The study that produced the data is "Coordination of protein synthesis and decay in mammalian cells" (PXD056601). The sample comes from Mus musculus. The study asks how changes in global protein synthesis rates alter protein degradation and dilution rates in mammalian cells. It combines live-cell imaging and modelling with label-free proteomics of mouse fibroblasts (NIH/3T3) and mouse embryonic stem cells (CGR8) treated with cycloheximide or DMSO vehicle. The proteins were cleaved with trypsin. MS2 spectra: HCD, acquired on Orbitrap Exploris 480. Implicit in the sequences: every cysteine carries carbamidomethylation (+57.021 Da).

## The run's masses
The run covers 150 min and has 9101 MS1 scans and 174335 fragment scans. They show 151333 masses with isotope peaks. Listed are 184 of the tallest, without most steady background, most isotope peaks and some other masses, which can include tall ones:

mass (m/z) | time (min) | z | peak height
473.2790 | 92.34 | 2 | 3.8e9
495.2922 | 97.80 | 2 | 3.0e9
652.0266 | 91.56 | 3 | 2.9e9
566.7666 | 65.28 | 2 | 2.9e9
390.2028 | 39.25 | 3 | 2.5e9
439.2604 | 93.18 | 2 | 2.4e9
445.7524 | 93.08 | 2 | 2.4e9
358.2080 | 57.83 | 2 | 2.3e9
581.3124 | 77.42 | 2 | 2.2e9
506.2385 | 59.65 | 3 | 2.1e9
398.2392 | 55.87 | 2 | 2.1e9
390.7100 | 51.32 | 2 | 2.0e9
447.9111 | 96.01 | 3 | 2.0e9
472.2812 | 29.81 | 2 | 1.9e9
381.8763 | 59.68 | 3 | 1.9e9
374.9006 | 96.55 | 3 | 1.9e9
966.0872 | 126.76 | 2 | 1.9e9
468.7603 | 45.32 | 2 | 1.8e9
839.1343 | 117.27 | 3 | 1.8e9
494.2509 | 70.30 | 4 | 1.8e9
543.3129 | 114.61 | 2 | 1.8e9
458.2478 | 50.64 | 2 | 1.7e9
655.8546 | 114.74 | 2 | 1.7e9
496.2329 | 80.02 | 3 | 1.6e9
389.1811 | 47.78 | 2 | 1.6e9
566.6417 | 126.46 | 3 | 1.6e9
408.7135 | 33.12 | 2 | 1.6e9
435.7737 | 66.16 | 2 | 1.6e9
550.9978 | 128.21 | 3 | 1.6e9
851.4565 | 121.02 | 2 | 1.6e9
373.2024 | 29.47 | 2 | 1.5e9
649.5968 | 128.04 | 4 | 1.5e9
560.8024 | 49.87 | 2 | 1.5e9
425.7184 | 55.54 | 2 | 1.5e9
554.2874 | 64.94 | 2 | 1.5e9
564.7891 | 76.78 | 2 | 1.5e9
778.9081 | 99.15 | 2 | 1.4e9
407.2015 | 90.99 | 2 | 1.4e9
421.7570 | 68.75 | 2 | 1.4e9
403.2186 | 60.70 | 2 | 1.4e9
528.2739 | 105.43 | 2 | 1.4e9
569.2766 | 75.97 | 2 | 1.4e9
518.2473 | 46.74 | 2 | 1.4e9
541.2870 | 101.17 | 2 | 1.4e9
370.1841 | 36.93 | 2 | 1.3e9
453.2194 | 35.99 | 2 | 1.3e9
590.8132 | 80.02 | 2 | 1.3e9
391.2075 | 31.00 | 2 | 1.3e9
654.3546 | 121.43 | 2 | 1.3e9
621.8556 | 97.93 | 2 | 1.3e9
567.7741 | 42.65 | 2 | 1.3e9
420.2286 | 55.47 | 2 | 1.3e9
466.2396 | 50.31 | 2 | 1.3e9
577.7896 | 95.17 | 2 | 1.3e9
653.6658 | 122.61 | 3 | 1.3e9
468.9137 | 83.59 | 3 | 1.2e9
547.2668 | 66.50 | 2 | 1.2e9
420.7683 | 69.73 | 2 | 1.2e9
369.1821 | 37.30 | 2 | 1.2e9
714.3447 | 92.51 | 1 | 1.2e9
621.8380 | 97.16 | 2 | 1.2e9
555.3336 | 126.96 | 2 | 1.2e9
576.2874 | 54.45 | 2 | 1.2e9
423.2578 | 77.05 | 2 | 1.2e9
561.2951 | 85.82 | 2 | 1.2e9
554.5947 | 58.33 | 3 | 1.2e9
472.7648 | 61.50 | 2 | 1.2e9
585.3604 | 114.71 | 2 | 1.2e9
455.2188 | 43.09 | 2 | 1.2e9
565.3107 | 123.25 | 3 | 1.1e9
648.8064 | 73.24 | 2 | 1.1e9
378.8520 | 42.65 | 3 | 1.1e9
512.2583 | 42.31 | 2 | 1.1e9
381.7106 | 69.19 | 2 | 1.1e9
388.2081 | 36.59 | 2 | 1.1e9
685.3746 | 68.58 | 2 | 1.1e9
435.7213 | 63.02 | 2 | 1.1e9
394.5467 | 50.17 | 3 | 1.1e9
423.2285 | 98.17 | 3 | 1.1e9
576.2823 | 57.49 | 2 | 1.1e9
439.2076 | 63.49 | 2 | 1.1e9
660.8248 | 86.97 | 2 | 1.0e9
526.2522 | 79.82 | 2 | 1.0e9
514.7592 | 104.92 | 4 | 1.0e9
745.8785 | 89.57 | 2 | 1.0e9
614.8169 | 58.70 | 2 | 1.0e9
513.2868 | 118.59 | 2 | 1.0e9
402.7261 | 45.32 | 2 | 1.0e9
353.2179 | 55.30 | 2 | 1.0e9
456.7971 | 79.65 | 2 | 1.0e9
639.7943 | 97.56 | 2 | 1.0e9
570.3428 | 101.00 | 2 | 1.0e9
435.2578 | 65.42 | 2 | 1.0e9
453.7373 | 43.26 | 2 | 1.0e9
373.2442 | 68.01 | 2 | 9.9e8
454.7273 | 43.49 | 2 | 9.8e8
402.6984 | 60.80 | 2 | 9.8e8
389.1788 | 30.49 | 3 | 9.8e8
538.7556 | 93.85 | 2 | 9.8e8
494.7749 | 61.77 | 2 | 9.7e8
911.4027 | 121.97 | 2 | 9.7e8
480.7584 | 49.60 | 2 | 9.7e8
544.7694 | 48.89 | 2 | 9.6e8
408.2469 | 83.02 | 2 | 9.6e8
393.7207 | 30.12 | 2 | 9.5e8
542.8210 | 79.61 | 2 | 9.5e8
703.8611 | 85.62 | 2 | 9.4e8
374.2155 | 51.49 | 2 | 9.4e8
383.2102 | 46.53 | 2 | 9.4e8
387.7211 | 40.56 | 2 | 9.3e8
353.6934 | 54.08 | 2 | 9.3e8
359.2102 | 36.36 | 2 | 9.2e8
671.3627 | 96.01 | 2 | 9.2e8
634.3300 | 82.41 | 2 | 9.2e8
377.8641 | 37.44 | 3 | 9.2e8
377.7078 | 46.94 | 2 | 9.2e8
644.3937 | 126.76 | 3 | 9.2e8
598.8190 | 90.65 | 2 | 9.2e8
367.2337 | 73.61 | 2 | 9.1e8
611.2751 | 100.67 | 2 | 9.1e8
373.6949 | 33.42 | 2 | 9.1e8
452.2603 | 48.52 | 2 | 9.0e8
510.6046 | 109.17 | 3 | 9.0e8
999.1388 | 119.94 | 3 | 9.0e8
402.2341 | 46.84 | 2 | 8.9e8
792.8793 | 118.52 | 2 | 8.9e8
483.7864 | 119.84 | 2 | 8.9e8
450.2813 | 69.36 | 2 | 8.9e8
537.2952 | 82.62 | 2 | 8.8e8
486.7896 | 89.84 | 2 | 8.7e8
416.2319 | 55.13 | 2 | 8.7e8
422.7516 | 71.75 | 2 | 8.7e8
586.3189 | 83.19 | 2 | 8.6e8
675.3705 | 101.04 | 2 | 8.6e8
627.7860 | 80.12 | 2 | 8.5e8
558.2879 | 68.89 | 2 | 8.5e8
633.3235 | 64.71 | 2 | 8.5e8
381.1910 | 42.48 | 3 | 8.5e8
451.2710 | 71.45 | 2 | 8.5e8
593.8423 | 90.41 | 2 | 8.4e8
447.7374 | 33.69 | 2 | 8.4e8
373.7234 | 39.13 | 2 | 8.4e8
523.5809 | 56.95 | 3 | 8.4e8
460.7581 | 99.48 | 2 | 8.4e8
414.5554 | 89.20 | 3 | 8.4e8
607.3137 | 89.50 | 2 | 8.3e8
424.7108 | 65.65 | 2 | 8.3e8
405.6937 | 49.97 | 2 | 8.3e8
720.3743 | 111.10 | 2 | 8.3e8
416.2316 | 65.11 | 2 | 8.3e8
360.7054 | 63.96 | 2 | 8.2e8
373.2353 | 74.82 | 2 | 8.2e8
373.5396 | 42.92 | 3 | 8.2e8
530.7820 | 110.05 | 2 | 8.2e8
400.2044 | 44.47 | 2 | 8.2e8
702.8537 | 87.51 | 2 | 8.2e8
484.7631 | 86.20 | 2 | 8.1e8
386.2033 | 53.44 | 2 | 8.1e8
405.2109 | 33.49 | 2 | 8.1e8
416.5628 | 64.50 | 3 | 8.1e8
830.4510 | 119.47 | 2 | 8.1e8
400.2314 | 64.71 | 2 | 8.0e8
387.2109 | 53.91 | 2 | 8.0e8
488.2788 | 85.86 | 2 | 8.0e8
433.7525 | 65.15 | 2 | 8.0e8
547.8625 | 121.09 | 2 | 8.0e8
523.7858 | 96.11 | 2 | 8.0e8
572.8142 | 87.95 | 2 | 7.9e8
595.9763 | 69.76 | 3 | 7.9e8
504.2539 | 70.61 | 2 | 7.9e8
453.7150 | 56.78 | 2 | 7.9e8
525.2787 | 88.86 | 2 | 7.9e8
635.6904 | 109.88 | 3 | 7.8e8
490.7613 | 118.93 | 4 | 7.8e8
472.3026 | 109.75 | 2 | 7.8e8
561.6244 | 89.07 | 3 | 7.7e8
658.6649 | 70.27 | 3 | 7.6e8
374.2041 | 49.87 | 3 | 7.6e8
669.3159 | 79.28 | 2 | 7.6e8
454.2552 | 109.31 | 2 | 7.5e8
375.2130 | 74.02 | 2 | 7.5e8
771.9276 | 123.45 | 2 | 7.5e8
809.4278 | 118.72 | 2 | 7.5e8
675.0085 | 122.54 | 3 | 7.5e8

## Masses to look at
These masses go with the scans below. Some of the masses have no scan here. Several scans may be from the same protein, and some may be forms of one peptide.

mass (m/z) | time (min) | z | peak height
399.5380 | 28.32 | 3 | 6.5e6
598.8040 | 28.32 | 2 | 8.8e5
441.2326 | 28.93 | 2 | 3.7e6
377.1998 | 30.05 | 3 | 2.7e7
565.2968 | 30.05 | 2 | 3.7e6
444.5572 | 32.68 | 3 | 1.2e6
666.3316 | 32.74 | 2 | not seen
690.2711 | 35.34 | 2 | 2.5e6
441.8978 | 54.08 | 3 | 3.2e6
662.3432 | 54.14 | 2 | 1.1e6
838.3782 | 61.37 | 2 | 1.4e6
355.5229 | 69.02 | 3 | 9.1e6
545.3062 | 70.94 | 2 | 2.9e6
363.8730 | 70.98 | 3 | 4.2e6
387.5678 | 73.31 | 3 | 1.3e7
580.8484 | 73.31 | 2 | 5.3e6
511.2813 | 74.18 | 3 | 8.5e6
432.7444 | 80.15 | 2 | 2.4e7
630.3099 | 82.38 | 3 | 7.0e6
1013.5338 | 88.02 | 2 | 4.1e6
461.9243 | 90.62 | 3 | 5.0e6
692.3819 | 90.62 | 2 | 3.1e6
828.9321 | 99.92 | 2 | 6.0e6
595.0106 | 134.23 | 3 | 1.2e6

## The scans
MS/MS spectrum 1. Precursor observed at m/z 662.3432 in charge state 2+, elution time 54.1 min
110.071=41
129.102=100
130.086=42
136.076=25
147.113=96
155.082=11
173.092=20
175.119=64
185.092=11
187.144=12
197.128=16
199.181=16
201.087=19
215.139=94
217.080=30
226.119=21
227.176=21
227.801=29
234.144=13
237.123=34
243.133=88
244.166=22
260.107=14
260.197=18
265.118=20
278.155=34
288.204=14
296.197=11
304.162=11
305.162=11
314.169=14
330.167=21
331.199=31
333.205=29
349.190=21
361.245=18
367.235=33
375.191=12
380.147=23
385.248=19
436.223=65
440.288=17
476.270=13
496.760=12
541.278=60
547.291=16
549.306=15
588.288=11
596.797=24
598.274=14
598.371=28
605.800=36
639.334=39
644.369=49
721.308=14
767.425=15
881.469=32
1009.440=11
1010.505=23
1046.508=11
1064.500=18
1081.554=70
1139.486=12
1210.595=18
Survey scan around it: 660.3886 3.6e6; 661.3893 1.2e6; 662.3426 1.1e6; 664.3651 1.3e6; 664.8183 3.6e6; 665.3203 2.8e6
Fragment ions:
129.102: y1-H2O
130.086: y1-NH3
136.076: immonium Y
147.113: y1
173.092: EA-CO internal
201.087: EA internal
215.139: a2
217.080: DT internal
243.133: b2
260.197: y2
314.169: b3
330.167: DTI internal
361.245: y3
380.147: YDT internal
476.270: y4
496.760: y8-H2O 2+
541.278: y9 2+
596.797: y10-H2O 2+
605.800: y10 2+
639.334: y5
767.425: y6
881.469: y7
1010.505: y8
1064.500: b9
1081.554: y9
1210.595: y10
Top candidate: IEAENKYDTIK
Est. probability: 0.99
Source protein: Structural maintenance of chromosomes protein 6 (Smc6, Q924W5)

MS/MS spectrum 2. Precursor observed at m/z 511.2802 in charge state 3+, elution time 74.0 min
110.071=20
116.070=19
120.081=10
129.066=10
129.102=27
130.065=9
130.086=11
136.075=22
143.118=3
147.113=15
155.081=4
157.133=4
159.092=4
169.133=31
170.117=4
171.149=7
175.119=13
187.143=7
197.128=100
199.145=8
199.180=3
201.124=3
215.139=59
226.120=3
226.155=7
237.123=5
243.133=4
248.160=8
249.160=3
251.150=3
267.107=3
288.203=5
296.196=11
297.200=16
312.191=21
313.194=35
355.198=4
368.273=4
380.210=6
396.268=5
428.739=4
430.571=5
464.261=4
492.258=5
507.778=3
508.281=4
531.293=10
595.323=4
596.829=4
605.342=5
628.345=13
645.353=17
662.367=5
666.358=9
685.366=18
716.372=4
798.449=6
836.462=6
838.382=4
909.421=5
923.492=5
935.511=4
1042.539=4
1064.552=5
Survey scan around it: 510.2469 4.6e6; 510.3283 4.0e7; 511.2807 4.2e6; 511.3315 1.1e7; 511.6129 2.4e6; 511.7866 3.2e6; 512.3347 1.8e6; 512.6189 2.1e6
Fragment ions:
110.071: immonium H
116.070: y2-NH3 2+
129.102: y1-H2O
130.086: y1-NH3
147.113: y1
159.092: immonium W
215.139: a2
243.133: b2
248.160: y2
312.191: a3
355.198: PKE internal
430.571: y11 3+
492.258: PKEH internal
531.293: y4
596.829: y10 2+
605.342: PKEHL internal
628.345: y5
645.353: y11 2+
685.366: y6
716.372: b6-H2O
798.449: y7
935.511: y8
1064.552: y9
Top candidate: EIPKEHLGPPWTK
Est. probability: 0.99
Source protein: Mixed lineage kinase domain-like protein (Mlkl, Q9D2Y4)
Looks chimeric with: VSGLAGSIYR (2+), giving y1 175.119, y5 595.323, y6 666.358, y8 836.462, y9 923.492

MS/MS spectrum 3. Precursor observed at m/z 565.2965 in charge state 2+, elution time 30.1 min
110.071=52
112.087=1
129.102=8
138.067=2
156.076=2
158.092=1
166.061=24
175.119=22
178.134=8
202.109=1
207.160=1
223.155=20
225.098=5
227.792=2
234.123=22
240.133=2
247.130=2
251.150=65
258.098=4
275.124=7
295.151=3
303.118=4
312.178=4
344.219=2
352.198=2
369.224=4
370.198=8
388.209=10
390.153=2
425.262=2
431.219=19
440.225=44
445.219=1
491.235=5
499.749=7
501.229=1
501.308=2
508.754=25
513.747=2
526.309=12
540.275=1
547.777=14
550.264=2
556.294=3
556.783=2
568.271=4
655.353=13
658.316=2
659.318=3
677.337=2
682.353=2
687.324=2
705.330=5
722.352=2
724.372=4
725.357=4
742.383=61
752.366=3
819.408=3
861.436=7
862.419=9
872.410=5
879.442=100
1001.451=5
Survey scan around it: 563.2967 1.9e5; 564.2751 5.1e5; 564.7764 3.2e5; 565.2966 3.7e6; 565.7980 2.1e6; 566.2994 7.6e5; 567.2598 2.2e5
Fragment ions:
110.071: immonium H
112.087: immonium R-NH3
158.092: y1-NH3
175.119: y1
223.155: a2
225.098: HS internal
247.130: HH-CO internal
251.150: b2
275.124: HH internal
295.151: y2-NH3
312.178: y2
352.198: TLH internal
370.198: b3-H2O
388.209: b3
425.262: y3
431.219: y7-H2O 2+
440.225: y7 2+
499.749: y8-H2O 2+
508.754: y8 2+
526.309: y4
556.294: p-H2O 2+
556.783: p-NH3 2+
655.353: y5
677.337: a6
687.324: b6-H2O
705.330: b6
724.372: y6-H2O
725.357: y6-NH3
742.383: y6
861.436: y7-H2O
862.419: y7-NH3
879.442: y7
Top candidate: LHHSETLHR
Est. probability: 0.99
Source protein: Mixed lineage kinase domain-like protein (Mlkl, Q9D2Y4)

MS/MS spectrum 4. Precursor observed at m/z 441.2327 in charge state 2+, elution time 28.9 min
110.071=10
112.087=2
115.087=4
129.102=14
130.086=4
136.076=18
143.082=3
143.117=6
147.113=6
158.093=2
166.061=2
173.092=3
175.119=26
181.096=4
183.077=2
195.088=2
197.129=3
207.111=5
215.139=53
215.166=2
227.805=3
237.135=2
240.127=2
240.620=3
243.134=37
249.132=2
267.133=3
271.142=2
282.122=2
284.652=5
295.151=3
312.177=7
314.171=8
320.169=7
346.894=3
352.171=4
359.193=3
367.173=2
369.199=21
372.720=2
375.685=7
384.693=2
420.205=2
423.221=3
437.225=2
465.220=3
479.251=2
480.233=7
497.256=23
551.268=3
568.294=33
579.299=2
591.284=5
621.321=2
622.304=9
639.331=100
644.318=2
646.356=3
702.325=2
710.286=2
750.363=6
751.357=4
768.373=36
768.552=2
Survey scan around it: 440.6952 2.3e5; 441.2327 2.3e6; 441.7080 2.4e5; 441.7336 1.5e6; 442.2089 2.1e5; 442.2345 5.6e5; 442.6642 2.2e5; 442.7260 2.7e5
Fragment ions:
110.071: immonium H
112.087: immonium R-NH3
115.087: AA-CO internal
143.082: AA internal
158.093: y1-NH3
175.119: y1
195.088: GH internal
215.139: a2
240.620: y4-NH3 2+
243.134: b2
249.132: y4 2+
271.142: AAQ internal
284.652: y5 2+
295.151: y2-NH3
312.177: y2
314.171: b3
320.169: y6 2+
352.171: y3-NH3
369.199: y3
375.685: y7-H2O 2+
384.693: y7 2+
480.233: y4-NH3
497.256: y4
551.268: y5-NH3
568.294: y5
622.304: y6-NH3
639.331: y6
750.363: y7-H2O
768.373: y7
Top candidate: LEAAQGHR
Est. probability: 0.99
Source protein: Cyclin-T1 (Ccnt1, Q9QWV9)

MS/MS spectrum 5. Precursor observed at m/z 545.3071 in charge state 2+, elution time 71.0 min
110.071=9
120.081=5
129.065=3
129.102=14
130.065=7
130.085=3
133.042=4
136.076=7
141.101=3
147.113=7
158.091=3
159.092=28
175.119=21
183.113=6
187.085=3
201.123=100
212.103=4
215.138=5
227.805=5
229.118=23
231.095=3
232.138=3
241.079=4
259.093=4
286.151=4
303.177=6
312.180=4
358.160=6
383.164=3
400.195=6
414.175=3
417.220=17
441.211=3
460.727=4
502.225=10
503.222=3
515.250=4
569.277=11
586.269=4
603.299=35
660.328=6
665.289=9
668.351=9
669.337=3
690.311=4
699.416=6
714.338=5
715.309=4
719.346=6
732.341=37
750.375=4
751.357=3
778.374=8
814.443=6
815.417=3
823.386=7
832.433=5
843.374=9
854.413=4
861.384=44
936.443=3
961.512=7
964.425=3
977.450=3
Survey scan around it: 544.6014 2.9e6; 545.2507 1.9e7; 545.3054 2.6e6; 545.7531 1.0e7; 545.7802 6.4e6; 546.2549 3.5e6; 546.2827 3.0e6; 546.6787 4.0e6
Fragment ions:
120.081: immonium F
158.091: y1-NH3
175.119: y1
699.416: y6
814.443: y7
961.512: y8
Top candidate: KFDSPNILR
Est. probability: 0.90
Source protein: Mixed lineage kinase domain-like protein (Mlkl, Q9D2Y4)
Looks chimeric with: ERTDYLWVQEHR (3+), giving b2 286.151, y2 312.180, b4 502.225, y4 569.277, b5 665.289, y5 668.351, b6 778.374

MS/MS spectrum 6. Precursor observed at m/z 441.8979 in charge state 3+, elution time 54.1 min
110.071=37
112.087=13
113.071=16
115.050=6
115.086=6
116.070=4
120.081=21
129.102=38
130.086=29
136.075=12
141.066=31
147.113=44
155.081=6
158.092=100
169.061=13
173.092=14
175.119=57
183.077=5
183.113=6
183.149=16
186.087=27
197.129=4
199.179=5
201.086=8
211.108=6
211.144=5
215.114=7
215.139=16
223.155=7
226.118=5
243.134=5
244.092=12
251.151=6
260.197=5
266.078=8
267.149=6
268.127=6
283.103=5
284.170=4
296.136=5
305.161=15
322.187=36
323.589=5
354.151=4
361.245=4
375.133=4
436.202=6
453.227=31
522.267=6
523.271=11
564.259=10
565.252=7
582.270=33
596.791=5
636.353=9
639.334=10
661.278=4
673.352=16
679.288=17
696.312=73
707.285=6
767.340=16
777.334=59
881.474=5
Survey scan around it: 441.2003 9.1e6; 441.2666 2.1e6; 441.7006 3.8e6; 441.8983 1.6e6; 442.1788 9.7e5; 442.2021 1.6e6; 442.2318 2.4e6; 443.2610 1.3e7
The same neutral mass as scan 1, at another charge and at about the same time. Shared peaks include scan 1's b2, y1, y2, y3, y5 and y7.
Fragment ions:
129.102: y1-H2O
130.086: y1-NH3
136.075: immonium Y
147.113: y1
215.139: a2
243.134: b2
260.197: y2
361.245: y3
596.791: y10-H2O 2+
639.334: y5
881.474: y7
Top candidate: IEAENKYDTIK
Est. probability: 0.90
Source protein: Structural maintenance of chromosomes protein 6 (Smc6, Q924W5)
Looks chimeric with: NANEMFR (2+), giving y1 175.119, b2 186.087, y2 322.187, y3 453.227, y4 582.270, y5 696.312, b6 707.285

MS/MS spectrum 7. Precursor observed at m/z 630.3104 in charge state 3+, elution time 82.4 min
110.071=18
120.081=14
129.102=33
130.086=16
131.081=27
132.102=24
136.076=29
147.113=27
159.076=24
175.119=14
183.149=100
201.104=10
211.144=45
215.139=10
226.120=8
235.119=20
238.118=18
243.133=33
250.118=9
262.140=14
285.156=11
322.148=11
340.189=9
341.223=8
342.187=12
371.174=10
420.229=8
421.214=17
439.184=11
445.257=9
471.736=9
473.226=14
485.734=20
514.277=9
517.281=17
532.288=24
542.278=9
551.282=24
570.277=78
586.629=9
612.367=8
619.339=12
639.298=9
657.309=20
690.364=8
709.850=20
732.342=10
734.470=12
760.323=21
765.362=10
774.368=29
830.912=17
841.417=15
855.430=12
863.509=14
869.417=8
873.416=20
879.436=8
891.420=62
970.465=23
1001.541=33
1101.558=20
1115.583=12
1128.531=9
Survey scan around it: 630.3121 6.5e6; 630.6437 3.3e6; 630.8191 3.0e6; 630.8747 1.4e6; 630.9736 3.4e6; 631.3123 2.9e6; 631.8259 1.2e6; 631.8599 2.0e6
Fragment ions:
120.081: immonium F
129.102: y1-H2O
130.086: y1-NH3
147.113: y1
201.104: a2
262.140: y2
342.187: b3
586.629: y15 3+
619.339: y5
709.850: y12 2+
765.362: y13-H2O 2+
774.368: y13 2+
830.912: y14 2+
879.436: y15 2+
1001.541: y8
1115.583: y9
Top candidate: MPIESSENPERPFLDK
Est. probability: 0.99
Source protein: Cyclin-T1 (Ccnt1, Q9QWV9)
Looks chimeric with: ASPLPHSPPDEL (2+), giving y1 132.102, b2 159.076, y4 473.226, y5 570.277, y6 657.309, y8 891.420, y10 1101.558, b11 1128.531

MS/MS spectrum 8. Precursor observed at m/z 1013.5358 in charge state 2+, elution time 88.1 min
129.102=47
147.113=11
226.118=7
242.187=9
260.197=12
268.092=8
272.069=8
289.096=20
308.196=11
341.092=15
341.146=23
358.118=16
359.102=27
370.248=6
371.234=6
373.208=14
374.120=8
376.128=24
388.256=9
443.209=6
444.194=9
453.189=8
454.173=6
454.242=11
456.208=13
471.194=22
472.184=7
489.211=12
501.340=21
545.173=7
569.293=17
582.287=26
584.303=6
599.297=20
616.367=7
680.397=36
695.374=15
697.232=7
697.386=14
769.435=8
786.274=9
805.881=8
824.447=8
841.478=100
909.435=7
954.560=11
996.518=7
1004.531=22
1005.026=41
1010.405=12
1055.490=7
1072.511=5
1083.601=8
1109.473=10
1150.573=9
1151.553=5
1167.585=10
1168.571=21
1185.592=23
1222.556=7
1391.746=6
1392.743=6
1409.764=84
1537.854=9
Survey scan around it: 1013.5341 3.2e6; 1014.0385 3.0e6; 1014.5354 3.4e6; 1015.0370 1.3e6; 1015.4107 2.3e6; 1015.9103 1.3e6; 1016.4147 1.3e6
Fragment ions:
129.102: y1-H2O
147.113: y1
226.118: PQ internal
242.187: y2-H2O
260.197: y2
272.069: b2-NH3
289.096: b2
341.146: PQD internal
358.118: b3-H2O
359.102: b3-NH3
376.128: b3
388.256: y3
456.208: PTQE internal
472.184: b4-NH3
489.211: b4
501.340: y4
569.293: PTQEI internal
582.287: PQDLQ internal
599.297: b5-H2O
616.367: y5
695.374: PQDLQI internal
769.435: y13 2+
824.447: y7-NH3
841.478: y7
954.560: y8
1004.531: p-H2O 2+
1005.026: p-NH3 2+
1055.490: b9-NH3
1072.511: b9
1083.601: y9
1167.585: b10-H2O
1168.571: b10-NH3
1185.592: b10
1391.746: y12-H2O
1392.743: y12-NH3
1409.764: y12
1537.854: y13
Top candidate: QCSLKPTQEIPQDLQIK
Est. probability: 0.99
Source protein: Mixed lineage kinase domain-like protein (Mlkl, Q9D2Y4)

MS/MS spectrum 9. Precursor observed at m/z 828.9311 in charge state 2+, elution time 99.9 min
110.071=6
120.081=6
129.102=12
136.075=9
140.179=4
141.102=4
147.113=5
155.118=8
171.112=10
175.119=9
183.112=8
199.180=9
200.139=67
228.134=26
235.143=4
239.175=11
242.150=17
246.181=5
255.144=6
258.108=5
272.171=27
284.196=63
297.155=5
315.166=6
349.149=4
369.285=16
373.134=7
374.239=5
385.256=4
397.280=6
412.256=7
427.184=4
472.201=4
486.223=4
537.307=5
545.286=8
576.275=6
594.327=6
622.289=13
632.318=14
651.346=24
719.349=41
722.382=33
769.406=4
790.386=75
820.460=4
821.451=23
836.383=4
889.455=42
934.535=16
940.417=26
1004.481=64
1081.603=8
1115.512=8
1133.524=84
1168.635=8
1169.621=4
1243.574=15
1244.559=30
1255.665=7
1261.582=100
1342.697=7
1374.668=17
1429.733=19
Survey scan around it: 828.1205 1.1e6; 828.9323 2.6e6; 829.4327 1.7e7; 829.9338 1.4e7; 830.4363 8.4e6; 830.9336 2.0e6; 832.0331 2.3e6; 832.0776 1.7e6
Fragment ions:
120.081: immonium F
129.102: y1-H2O
136.075: immonium Y
147.113: y1
200.139: a2
228.134: b2
246.181: y2
284.196: LVA internal
297.155: b3-H2O
315.166: b3
349.149: GYQ internal
374.239: y3
472.201: b5-NH3
537.307: y4
594.327: y5
651.346: y6
722.382: y7
821.451: y8
934.535: y9
1081.603: y10
1168.635: y11
1255.665: y12
1342.697: y13
1429.733: y14
Top candidate: NISSSSFLVAGGYQVK
Est. probability: 0.99
Source protein: Mixed lineage kinase domain-like protein (Mlkl, Q9D2Y4)

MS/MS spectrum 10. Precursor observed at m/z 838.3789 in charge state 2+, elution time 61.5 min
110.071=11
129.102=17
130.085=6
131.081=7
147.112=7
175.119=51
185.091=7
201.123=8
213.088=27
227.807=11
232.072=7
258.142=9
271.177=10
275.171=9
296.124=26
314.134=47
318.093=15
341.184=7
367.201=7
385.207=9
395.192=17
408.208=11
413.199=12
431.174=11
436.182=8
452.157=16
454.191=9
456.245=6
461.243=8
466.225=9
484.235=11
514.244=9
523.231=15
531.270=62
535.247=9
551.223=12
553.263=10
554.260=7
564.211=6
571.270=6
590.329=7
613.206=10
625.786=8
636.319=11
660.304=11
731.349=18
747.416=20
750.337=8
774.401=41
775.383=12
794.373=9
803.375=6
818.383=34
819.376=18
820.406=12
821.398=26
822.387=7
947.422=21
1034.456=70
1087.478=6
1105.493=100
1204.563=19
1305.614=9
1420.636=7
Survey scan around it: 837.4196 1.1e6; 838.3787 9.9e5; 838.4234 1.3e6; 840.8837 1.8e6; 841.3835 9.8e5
Fragment ions:
131.081: a2
175.119: y1
185.091: PD-CO internal
201.123: TV internal
213.088: PD internal
258.142: VAS internal
296.124: PDT-H2O internal
314.134: PDT internal
413.199: PDTV internal
454.191: b5-H2O
514.244: y4-NH3
531.270: y4
553.263: b6-H2O
571.270: b6
731.349: y6
750.337: y14-H2O 2+
818.383: y7
947.422: y8
1034.456: y9
1087.478: y10-H2O
1105.493: y10
1204.563: y11
1305.614: y12
1420.636: y13
Top candidate: SAPDTVASESAEPVCR
Est. probability: 0.99
Source protein: Ubiquitin carboxyl-terminal hydrolase 16 (Usp16, Q99LG0)

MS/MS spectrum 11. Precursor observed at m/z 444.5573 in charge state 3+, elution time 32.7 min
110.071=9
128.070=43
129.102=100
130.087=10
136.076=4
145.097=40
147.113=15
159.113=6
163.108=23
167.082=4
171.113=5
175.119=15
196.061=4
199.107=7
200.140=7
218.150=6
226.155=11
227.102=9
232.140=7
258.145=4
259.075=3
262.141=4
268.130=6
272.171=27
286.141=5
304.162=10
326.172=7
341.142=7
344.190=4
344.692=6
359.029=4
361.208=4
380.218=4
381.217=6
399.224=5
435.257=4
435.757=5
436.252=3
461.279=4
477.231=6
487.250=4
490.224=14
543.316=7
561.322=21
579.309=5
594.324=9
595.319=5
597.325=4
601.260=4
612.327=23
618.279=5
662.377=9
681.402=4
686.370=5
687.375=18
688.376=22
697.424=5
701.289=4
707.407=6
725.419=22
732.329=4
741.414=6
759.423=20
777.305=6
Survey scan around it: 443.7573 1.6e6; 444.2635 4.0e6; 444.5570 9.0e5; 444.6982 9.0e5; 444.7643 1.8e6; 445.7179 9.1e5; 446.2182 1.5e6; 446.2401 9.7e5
Fragment ions:
175.119: y1
304.162: y2
487.250: b4
490.224: y4
601.260: y5-NH3
618.279: y5
732.329: y6
Top candidate: TKEQINQGEER
Est. probability: 0.90
Source protein: Structural maintenance of chromosomes protein 6 (Smc6, Q924W5)

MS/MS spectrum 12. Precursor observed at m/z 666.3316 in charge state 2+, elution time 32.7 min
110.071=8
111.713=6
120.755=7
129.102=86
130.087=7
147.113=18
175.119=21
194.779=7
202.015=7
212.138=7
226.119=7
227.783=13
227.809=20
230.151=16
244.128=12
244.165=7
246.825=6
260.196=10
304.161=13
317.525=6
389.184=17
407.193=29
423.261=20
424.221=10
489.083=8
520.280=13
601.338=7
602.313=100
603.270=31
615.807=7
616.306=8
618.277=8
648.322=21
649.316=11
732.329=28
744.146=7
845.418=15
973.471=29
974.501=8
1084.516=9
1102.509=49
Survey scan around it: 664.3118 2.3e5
Same neutral mass as scan 11, in a different charge state and at about the same time. The peaks in common include scan 11's y1, y2, y5 and y6.
Fragment ions:
175.119: y1
212.138: b2-H2O
230.151: b2
304.161: y2
615.807: y10 2+
616.306: y10 2+ M+1
618.277: y5
732.329: y6
845.418: y7
973.471: y8
1084.516: y9-H2O
1102.509: y9
Top candidate: TKEQINQGEER
Est. probability: 0.99
Source protein: Structural maintenance of chromosomes protein 6 (Smc6, Q924W5)

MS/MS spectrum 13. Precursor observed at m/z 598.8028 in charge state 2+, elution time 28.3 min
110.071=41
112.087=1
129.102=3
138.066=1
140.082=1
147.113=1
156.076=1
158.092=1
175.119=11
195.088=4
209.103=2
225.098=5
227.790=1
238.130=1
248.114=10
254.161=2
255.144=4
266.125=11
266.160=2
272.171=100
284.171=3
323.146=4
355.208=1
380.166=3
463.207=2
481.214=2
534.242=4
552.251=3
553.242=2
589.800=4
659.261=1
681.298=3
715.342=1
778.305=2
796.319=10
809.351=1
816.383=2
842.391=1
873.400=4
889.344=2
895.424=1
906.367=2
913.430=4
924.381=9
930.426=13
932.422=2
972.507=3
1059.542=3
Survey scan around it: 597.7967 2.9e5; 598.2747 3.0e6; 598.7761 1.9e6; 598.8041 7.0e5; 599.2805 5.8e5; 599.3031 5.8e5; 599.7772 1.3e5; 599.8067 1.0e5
Fragment ions:
110.071: immonium H
129.102: y1-H2O
147.113: y1
225.098: b2
266.160: y2-H2O
284.171: y2
355.208: y3
589.800: p-H2O 2+
842.391: b8
895.424: b9-H2O
913.430: b9
972.507: y9
1059.542: y10
Top candidate: HSSQTSTLAHK
Est. probability: 0.99
Source protein: Cyclin-T1 (Ccnt1, Q9QWV9)
Looks chimeric with: GAHGGTAEQDPR (2+), giving y1 175.119, b3 266.125, y2 272.171, b4 323.146, b5 380.166, b6 481.214, b7 552.251, b8 681.298, b9 809.351, y7 816.383, y8 873.400, b10 924.381, y9 930.426

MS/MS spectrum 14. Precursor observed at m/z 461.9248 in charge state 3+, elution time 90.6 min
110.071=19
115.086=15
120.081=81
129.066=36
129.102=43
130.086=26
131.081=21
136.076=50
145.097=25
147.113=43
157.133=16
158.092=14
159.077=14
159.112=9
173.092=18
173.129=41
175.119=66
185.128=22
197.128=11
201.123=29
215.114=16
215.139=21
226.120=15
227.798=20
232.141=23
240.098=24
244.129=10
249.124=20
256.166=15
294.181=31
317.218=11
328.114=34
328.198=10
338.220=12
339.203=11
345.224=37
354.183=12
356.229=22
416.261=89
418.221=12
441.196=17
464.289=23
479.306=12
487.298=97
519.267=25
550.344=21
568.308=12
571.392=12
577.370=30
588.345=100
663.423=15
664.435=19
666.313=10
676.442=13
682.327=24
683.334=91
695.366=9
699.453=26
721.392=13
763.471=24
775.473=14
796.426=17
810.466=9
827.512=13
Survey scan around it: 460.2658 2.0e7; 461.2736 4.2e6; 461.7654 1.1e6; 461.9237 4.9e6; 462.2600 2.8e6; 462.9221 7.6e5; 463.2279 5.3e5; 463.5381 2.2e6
Fragment ions:
158.092: y1-NH3
175.119: y1
215.114: y2-NH3
226.120: b2-NH3
232.141: y2
244.129: TAA internal
256.166: AAL internal
328.114: PDD internal
328.198: y3-NH3
338.220: b3-H2O
339.203: b3-NH3
345.224: y3
356.229: b3
416.261: y4
441.196: LPDD internal
487.298: y5
568.308: b5
588.345: y6
666.313: b6-NH3
683.334: b6
796.426: b7
Top candidate: KNLPDDITAALGR
Est. probability: 0.99
Source protein: Mixed lineage kinase domain-like protein (Mlkl, Q9D2Y4)

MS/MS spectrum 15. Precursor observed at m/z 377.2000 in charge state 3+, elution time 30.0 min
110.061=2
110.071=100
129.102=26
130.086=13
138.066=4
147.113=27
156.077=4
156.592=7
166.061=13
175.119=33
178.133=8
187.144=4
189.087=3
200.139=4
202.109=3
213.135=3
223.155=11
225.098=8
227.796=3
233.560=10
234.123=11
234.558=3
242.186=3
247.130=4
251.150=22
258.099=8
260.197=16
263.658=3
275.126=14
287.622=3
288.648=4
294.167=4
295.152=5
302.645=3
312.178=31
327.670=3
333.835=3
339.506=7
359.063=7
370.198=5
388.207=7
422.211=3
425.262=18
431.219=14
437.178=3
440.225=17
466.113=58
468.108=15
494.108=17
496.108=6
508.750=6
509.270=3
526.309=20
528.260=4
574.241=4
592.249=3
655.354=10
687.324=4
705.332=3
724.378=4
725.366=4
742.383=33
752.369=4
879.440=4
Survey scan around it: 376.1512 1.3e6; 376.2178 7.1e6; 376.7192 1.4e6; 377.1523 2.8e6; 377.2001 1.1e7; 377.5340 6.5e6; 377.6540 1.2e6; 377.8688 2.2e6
Same neutral mass as scan 3, at another charge and at about the same time. Recurring here: that scan's y2, y3, y4, y5, y6, y7, y7 2+ and y8 2+.
Fragment ions:
110.071: immonium H
156.592: y2 2+
175.119: y1
213.135: y3 2+
223.155: a2
225.098: HS internal
247.130: HH-CO internal
251.150: b2
263.658: y4 2+
275.126: HH internal
294.167: y2-H2O
295.152: y2-NH3
302.645: b5 2+
312.178: y2
339.506: y8 3+
370.198: b3-H2O
388.207: b3
425.262: y3
431.219: y7-H2O 2+
440.225: y7 2+
508.750: y8 2+
526.309: y4
655.354: y5
687.324: b6-H2O
705.332: b6
724.378: y6-H2O
742.383: y6
879.440: y7
Top candidate: LHHSETLHR
Est. probability: 0.99
Source protein: Mixed lineage kinase domain-like protein (Mlkl, Q9D2Y4)

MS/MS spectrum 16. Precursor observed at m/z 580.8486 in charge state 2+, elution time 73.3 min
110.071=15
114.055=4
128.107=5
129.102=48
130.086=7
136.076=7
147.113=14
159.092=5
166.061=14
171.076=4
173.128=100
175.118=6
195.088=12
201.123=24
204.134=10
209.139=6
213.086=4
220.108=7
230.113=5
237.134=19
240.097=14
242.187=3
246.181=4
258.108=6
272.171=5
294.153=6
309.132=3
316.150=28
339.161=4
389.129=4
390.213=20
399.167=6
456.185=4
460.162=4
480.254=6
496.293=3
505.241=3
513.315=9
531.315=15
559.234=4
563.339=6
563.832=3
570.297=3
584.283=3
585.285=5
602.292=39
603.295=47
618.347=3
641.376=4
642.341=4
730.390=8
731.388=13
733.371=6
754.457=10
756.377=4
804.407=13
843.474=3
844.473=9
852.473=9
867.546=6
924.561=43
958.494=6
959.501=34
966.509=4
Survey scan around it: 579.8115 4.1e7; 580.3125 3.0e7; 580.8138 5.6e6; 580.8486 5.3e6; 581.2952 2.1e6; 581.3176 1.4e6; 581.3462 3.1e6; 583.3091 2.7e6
Fragment ions:
110.071: immonium H
175.118: y1
209.139: a2
237.134: b2
294.153: b3
496.293: y4-NH3
513.315: y4
531.315: y9 2+
641.376: y5
754.457: y6
867.546: y7
924.561: y8
Top candidate: VHGLLQPLQR
Est. probability: 0.99
Source protein: Mixed lineage kinase domain-like protein (Mlkl, Q9D2Y4)
Looks chimeric with: TVDLKPDWGK (2+), giving y1 147.113, b2 201.123, y2 204.134, b3 316.150, y3 390.213, y4 505.241, y5 602.292, y6 730.390, y7 843.474, y8 958.494

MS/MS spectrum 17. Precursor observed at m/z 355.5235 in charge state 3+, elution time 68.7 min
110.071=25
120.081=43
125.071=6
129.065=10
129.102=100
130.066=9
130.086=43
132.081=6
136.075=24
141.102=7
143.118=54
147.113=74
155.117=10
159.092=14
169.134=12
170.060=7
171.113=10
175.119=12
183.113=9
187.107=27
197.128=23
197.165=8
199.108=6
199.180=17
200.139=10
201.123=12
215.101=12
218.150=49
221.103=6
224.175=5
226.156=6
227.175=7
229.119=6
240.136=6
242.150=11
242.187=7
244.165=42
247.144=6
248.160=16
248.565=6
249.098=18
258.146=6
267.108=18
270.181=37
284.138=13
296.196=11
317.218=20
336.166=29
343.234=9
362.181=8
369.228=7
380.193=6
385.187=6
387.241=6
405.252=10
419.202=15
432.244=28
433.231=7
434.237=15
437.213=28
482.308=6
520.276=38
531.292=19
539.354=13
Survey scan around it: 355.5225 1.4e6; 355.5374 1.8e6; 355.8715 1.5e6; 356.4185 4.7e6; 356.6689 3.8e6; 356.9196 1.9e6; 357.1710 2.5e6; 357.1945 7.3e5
Compared with scan 2, the neutral mass is about 467.27 Da lighter. Shared peaks include scan 2's y1, y2 and y4.
Fragment ions:
110.071: immonium H
129.102: y1-H2O
130.086: y1-NH3
147.113: y1
159.092: immonium W
248.160: y2
249.098: b2-H2O
267.108: b2
362.181: b3-H2O
380.193: b3
385.187: PWT internal
419.202: b4-H2O
434.237: y3
437.213: b4
531.292: y4
Top candidate: EHLGPPWTK
Est. probability: 0.99
Source protein: Mixed lineage kinase domain-like protein (Mlkl, Q9D2Y4)
Looks chimeric with: KLYDIDVAK (3+), giving y2 218.150, b2 242.187, y3 317.218, b3 405.252, y4 432.244, b4 520.276

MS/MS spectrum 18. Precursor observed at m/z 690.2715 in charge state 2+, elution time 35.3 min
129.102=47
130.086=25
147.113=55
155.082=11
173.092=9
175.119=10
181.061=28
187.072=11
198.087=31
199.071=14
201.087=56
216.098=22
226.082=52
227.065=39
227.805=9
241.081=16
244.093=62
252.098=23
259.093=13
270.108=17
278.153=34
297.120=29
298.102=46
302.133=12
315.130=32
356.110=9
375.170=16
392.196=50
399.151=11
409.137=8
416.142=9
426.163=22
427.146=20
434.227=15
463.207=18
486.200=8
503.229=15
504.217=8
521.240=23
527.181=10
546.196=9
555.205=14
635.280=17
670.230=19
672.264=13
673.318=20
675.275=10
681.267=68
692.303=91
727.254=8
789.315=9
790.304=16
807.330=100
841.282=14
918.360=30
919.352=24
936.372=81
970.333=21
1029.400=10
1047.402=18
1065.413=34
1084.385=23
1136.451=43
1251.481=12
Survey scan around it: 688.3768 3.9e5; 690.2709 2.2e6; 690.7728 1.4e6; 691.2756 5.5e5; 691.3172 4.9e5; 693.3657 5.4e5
Fragment ions:
129.102: y1-H2O
130.086: y1-NH3
147.113: y1
173.092: AE-CO internal
187.072: DA internal
201.087: AE internal
216.098: a2
226.082: b2-H2O
227.065: b2-NH3
241.081: EE-H2O internal
244.093: b2
259.093: EE internal
278.153: y2
297.120: b3-H2O
298.102: b3-NH3
315.130: b3
375.170: y3-NH3
392.196: y3
416.142: EDGN internal
426.163: b4-H2O
427.146: b4-NH3
503.229: y4-H2O
504.217: y4-NH3
521.240: y4
555.205: b5-H2O
635.280: y5
670.230: b6-H2O
675.275: y6-NH3
681.267: p-H2O 2+
692.303: y6
727.254: b7-H2O
789.315: y7-H2O
790.304: y7-NH3
807.330: y7
918.360: y8-H2O
919.352: y8-NH3
936.372: y8
970.333: b9-H2O
1047.402: y9-H2O
1065.413: y9
1084.385: b10-H2O
1136.451: y10
1251.481: y11
Top candidate: QDAEEDGNENMK
Est. probability: 0.99
Source protein: Mixed lineage kinase domain-like protein (Mlkl, Q9D2Y4)

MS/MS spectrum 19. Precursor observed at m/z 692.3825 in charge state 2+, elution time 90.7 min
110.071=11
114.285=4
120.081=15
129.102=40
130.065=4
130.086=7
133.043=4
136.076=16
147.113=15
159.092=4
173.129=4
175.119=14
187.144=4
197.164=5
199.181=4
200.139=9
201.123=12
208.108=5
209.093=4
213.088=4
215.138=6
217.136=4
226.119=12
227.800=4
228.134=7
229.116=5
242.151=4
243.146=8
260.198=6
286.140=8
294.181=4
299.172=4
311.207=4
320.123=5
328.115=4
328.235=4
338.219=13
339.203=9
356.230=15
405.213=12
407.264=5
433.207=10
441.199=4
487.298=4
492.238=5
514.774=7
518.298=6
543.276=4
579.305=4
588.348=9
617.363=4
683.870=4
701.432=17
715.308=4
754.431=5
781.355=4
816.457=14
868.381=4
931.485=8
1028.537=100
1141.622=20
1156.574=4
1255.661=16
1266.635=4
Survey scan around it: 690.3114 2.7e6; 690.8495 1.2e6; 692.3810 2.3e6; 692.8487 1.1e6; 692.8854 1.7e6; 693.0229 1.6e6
The same neutral mass as scan 14, in a different charge state and at about the same time. Shared peaks include that scan's b3, y1, y5 and y6.
Fragment ions:
175.119: y1
187.144: IT-CO internal
200.139: NL-CO internal
201.123: DI-CO internal
213.088: PD internal
215.138: IT internal
226.119: b2-NH3
228.134: NL internal
229.116: DI internal
242.151: ALG internal
243.146: b2
328.115: PDD internal
328.235: a3
338.219: b3-H2O
339.203: b3-NH3
356.230: b3
441.199: LPDD internal
487.298: y5
514.774: y10 2+
588.348: y6
683.870: p-NH3 2+
701.432: y7
816.457: y8
931.485: y9
1028.537: y10
1141.622: y11
1255.661: y12
Top candidate: KNLPDDITAALGR
Est. probability: 0.99
Source protein: Mixed lineage kinase domain-like protein (Mlkl, Q9D2Y4)
Looks chimeric with: VVTLQGQIIEQSGTMSGGGSK (3+), giving y1 147.113, y5 405.213, y6 492.238, y9 781.355, y10 868.381

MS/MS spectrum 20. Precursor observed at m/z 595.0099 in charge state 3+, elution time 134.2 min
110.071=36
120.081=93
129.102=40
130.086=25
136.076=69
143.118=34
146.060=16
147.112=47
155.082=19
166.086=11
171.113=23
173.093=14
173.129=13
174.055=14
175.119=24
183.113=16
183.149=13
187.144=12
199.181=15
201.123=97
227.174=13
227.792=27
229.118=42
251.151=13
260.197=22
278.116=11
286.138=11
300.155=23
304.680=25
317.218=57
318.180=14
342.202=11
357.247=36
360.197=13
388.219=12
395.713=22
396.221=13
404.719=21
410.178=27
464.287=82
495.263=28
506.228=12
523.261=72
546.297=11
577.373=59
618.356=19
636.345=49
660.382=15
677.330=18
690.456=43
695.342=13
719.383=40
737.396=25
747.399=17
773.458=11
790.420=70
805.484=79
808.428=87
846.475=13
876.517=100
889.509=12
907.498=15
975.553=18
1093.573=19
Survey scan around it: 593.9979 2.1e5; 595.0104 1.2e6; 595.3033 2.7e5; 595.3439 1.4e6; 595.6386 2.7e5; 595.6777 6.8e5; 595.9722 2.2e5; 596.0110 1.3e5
Fragment ions:
110.071: immonium H
120.081: immonium F
129.102: y1-H2O
130.086: y1-NH3
143.118: AV-CO internal
147.112: y1
155.082: TA-H2O internal
171.113: AV internal
173.093: TA internal
199.181: LI-CO internal
201.123: DL-CO internal
227.174: LI internal
229.118: DL internal
251.151: HL internal
260.197: y2
286.138: VAD internal
300.155: ADL internal
317.218: y3
318.180: LFG internal
342.202: DLL internal
360.197: b7-H2O 2+
395.713: b8-H2O 2+
404.719: b8 2+
410.178: b4
464.287: y4
523.261: b5
577.373: y5
636.345: b6
690.456: y6
719.383: b7-H2O
737.396: b7
790.420: b8-H2O
805.484: y7
808.428: b8
876.517: y8
907.498: b9
1093.573: b11
Top candidate: SGQHLITAVADLLFGLK
Est. probability: 0.99
Source protein: Alanyl-tRNA editing protein Aarsd1 (Aarsd1, Q3THG9)

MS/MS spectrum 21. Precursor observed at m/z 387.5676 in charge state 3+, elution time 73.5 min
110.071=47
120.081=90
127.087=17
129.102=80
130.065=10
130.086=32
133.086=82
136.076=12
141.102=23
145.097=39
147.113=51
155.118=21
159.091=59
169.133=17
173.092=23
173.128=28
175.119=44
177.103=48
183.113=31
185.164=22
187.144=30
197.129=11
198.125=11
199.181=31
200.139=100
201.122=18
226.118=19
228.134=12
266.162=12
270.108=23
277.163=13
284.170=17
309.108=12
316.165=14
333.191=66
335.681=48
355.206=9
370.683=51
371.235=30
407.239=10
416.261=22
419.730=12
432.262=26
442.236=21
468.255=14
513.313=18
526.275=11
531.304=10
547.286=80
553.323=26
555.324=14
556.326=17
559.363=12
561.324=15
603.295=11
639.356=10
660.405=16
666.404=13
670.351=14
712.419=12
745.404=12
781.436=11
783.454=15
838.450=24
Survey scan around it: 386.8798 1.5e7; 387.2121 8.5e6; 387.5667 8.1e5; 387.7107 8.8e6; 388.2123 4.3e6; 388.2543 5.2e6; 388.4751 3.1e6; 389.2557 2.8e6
Fragment ions:
110.071: immonium H
175.119: y1
266.162: a3
407.239: b4
416.261: y3
513.313: y4
Top candidate: VHGLLQPLQR
Est. probability: 0.90
Source protein: Mixed lineage kinase domain-like protein (Mlkl, Q9D2Y4)

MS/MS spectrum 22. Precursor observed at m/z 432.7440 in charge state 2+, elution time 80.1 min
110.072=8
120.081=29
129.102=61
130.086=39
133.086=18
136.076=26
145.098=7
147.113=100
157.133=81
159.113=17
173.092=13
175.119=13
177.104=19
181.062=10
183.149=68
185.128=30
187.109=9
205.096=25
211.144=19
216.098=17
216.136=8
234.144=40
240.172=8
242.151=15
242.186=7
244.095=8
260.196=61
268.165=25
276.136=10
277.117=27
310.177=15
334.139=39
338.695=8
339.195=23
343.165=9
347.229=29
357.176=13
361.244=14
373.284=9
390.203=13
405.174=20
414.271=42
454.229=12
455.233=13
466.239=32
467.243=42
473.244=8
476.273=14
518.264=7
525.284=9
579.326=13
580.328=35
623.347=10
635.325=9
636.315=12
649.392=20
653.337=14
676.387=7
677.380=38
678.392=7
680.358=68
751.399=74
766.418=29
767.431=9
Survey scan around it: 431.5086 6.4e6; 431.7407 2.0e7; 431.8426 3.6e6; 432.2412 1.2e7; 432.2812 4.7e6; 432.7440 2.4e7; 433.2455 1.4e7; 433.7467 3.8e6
Fragment ions:
120.081: immonium F
129.102: y1-H2O
130.086: y1-NH3
147.113: y1
157.133: a2
185.128: b2
216.136: y2-H2O
234.144: y2
242.151: b3
276.136: AGF internal
334.139: GFE internal
347.229: y3
390.203: FEL internal
405.174: AGFE internal
476.273: y4
518.264: b5
623.347: y5
680.358: y6
751.399: y7
Top candidate: LAGFELSK
Est. probability: 0.99
Source protein: Mixed lineage kinase domain-like protein (Mlkl, Q9D2Y4)

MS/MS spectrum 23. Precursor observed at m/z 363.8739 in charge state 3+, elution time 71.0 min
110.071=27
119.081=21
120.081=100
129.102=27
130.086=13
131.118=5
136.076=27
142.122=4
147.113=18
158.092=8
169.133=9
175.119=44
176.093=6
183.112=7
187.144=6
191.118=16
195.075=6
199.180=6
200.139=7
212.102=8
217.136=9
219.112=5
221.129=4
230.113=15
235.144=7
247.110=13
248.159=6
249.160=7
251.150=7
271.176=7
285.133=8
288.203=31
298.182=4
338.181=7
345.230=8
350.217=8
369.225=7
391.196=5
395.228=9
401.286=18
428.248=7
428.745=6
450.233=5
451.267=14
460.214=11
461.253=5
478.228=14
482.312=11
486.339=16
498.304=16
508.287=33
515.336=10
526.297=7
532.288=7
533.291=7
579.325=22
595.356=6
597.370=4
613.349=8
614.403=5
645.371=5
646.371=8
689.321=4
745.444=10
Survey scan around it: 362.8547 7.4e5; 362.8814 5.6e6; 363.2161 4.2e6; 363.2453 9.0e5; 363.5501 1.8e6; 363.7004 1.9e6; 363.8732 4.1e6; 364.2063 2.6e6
Fragment ions:
120.081: immonium F
158.092: y1-NH3
175.119: y1
271.176: y2-NH3
288.203: y2
298.182: y5-NH3 2+
350.217: y6 2+
391.196: b3
401.286: y3
450.233: a4
460.214: b4-H2O
478.228: b4
498.304: y4-NH3
515.336: y4
595.356: y5-NH3
689.321: b6
Top candidate: KFDSPNILR
Est. probability: 0.99
Source protein: Mixed lineage kinase domain-like protein (Mlkl, Q9D2Y4)

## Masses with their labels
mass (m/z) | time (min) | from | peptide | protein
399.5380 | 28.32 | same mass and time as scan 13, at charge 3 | HSSQTSTLAHK | Ccnt1
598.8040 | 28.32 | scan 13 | HSSQTSTLAHK | Ccnt1
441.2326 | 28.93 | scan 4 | LEAAQGHR | Ccnt1
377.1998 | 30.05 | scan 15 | LHHSETLHR | Mlkl
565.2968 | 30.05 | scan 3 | LHHSETLHR | Mlkl
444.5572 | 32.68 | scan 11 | TKEQINQGEER | Smc6
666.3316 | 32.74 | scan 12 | TKEQINQGEER | Smc6
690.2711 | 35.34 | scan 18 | QDAEEDGNENMK | Mlkl
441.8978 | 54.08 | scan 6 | IEAENKYDTIK | Smc6
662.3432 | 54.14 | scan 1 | IEAENKYDTIK | Smc6
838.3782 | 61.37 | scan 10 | SAPDTVASESAEPVCR | Usp16
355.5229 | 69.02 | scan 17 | EHLGPPWTK | Mlkl
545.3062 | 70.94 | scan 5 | KFDSPNILR | Mlkl
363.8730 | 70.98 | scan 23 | KFDSPNILR | Mlkl
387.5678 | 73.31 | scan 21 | VHGLLQPLQR | Mlkl
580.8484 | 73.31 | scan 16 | VHGLLQPLQR | Mlkl
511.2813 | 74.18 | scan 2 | EIPKEHLGPPWTK | Mlkl
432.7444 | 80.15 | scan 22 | LAGFELSK | Mlkl
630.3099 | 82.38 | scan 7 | MPIESSENPERPFLDK | Ccnt1
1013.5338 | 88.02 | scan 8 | QCSLKPTQEIPQDLQIK | Mlkl
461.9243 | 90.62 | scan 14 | KNLPDDITAALGR | Mlkl
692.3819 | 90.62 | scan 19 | KNLPDDITAALGR | Mlkl
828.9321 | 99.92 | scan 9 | NISSSSFLVAGGYQVK | Mlkl
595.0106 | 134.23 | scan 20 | SGQHLITAVADLLFGLK | Aarsd1

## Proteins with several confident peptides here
- Scans 1, 6, 11 and 12: 2 peptides of Structural maintenance of chromosomes protein 6 (Smc6, Q924W5). These scans cover residues 239-249 and 780-790 of its 1097 residues.
- Scans 2, 3, 5, 8, 9, 14, 15, 16, 17, 18, 19, 21, 22 and 23: 10 peptides of Mixed lineage kinase domain-like protein (Mlkl, Q9D2Y4). These scans cover residues 35-44, 51-63, 138-149, 168-197, 245-253 and 309-341 of its 472 residues.
- Scans 4, 7 and 13: 3 peptides of Cyclin-T1 (Ccnt1, Q9QWV9). These scans cover residues 343-350, 438-453 and 546-556 of its 724 residues.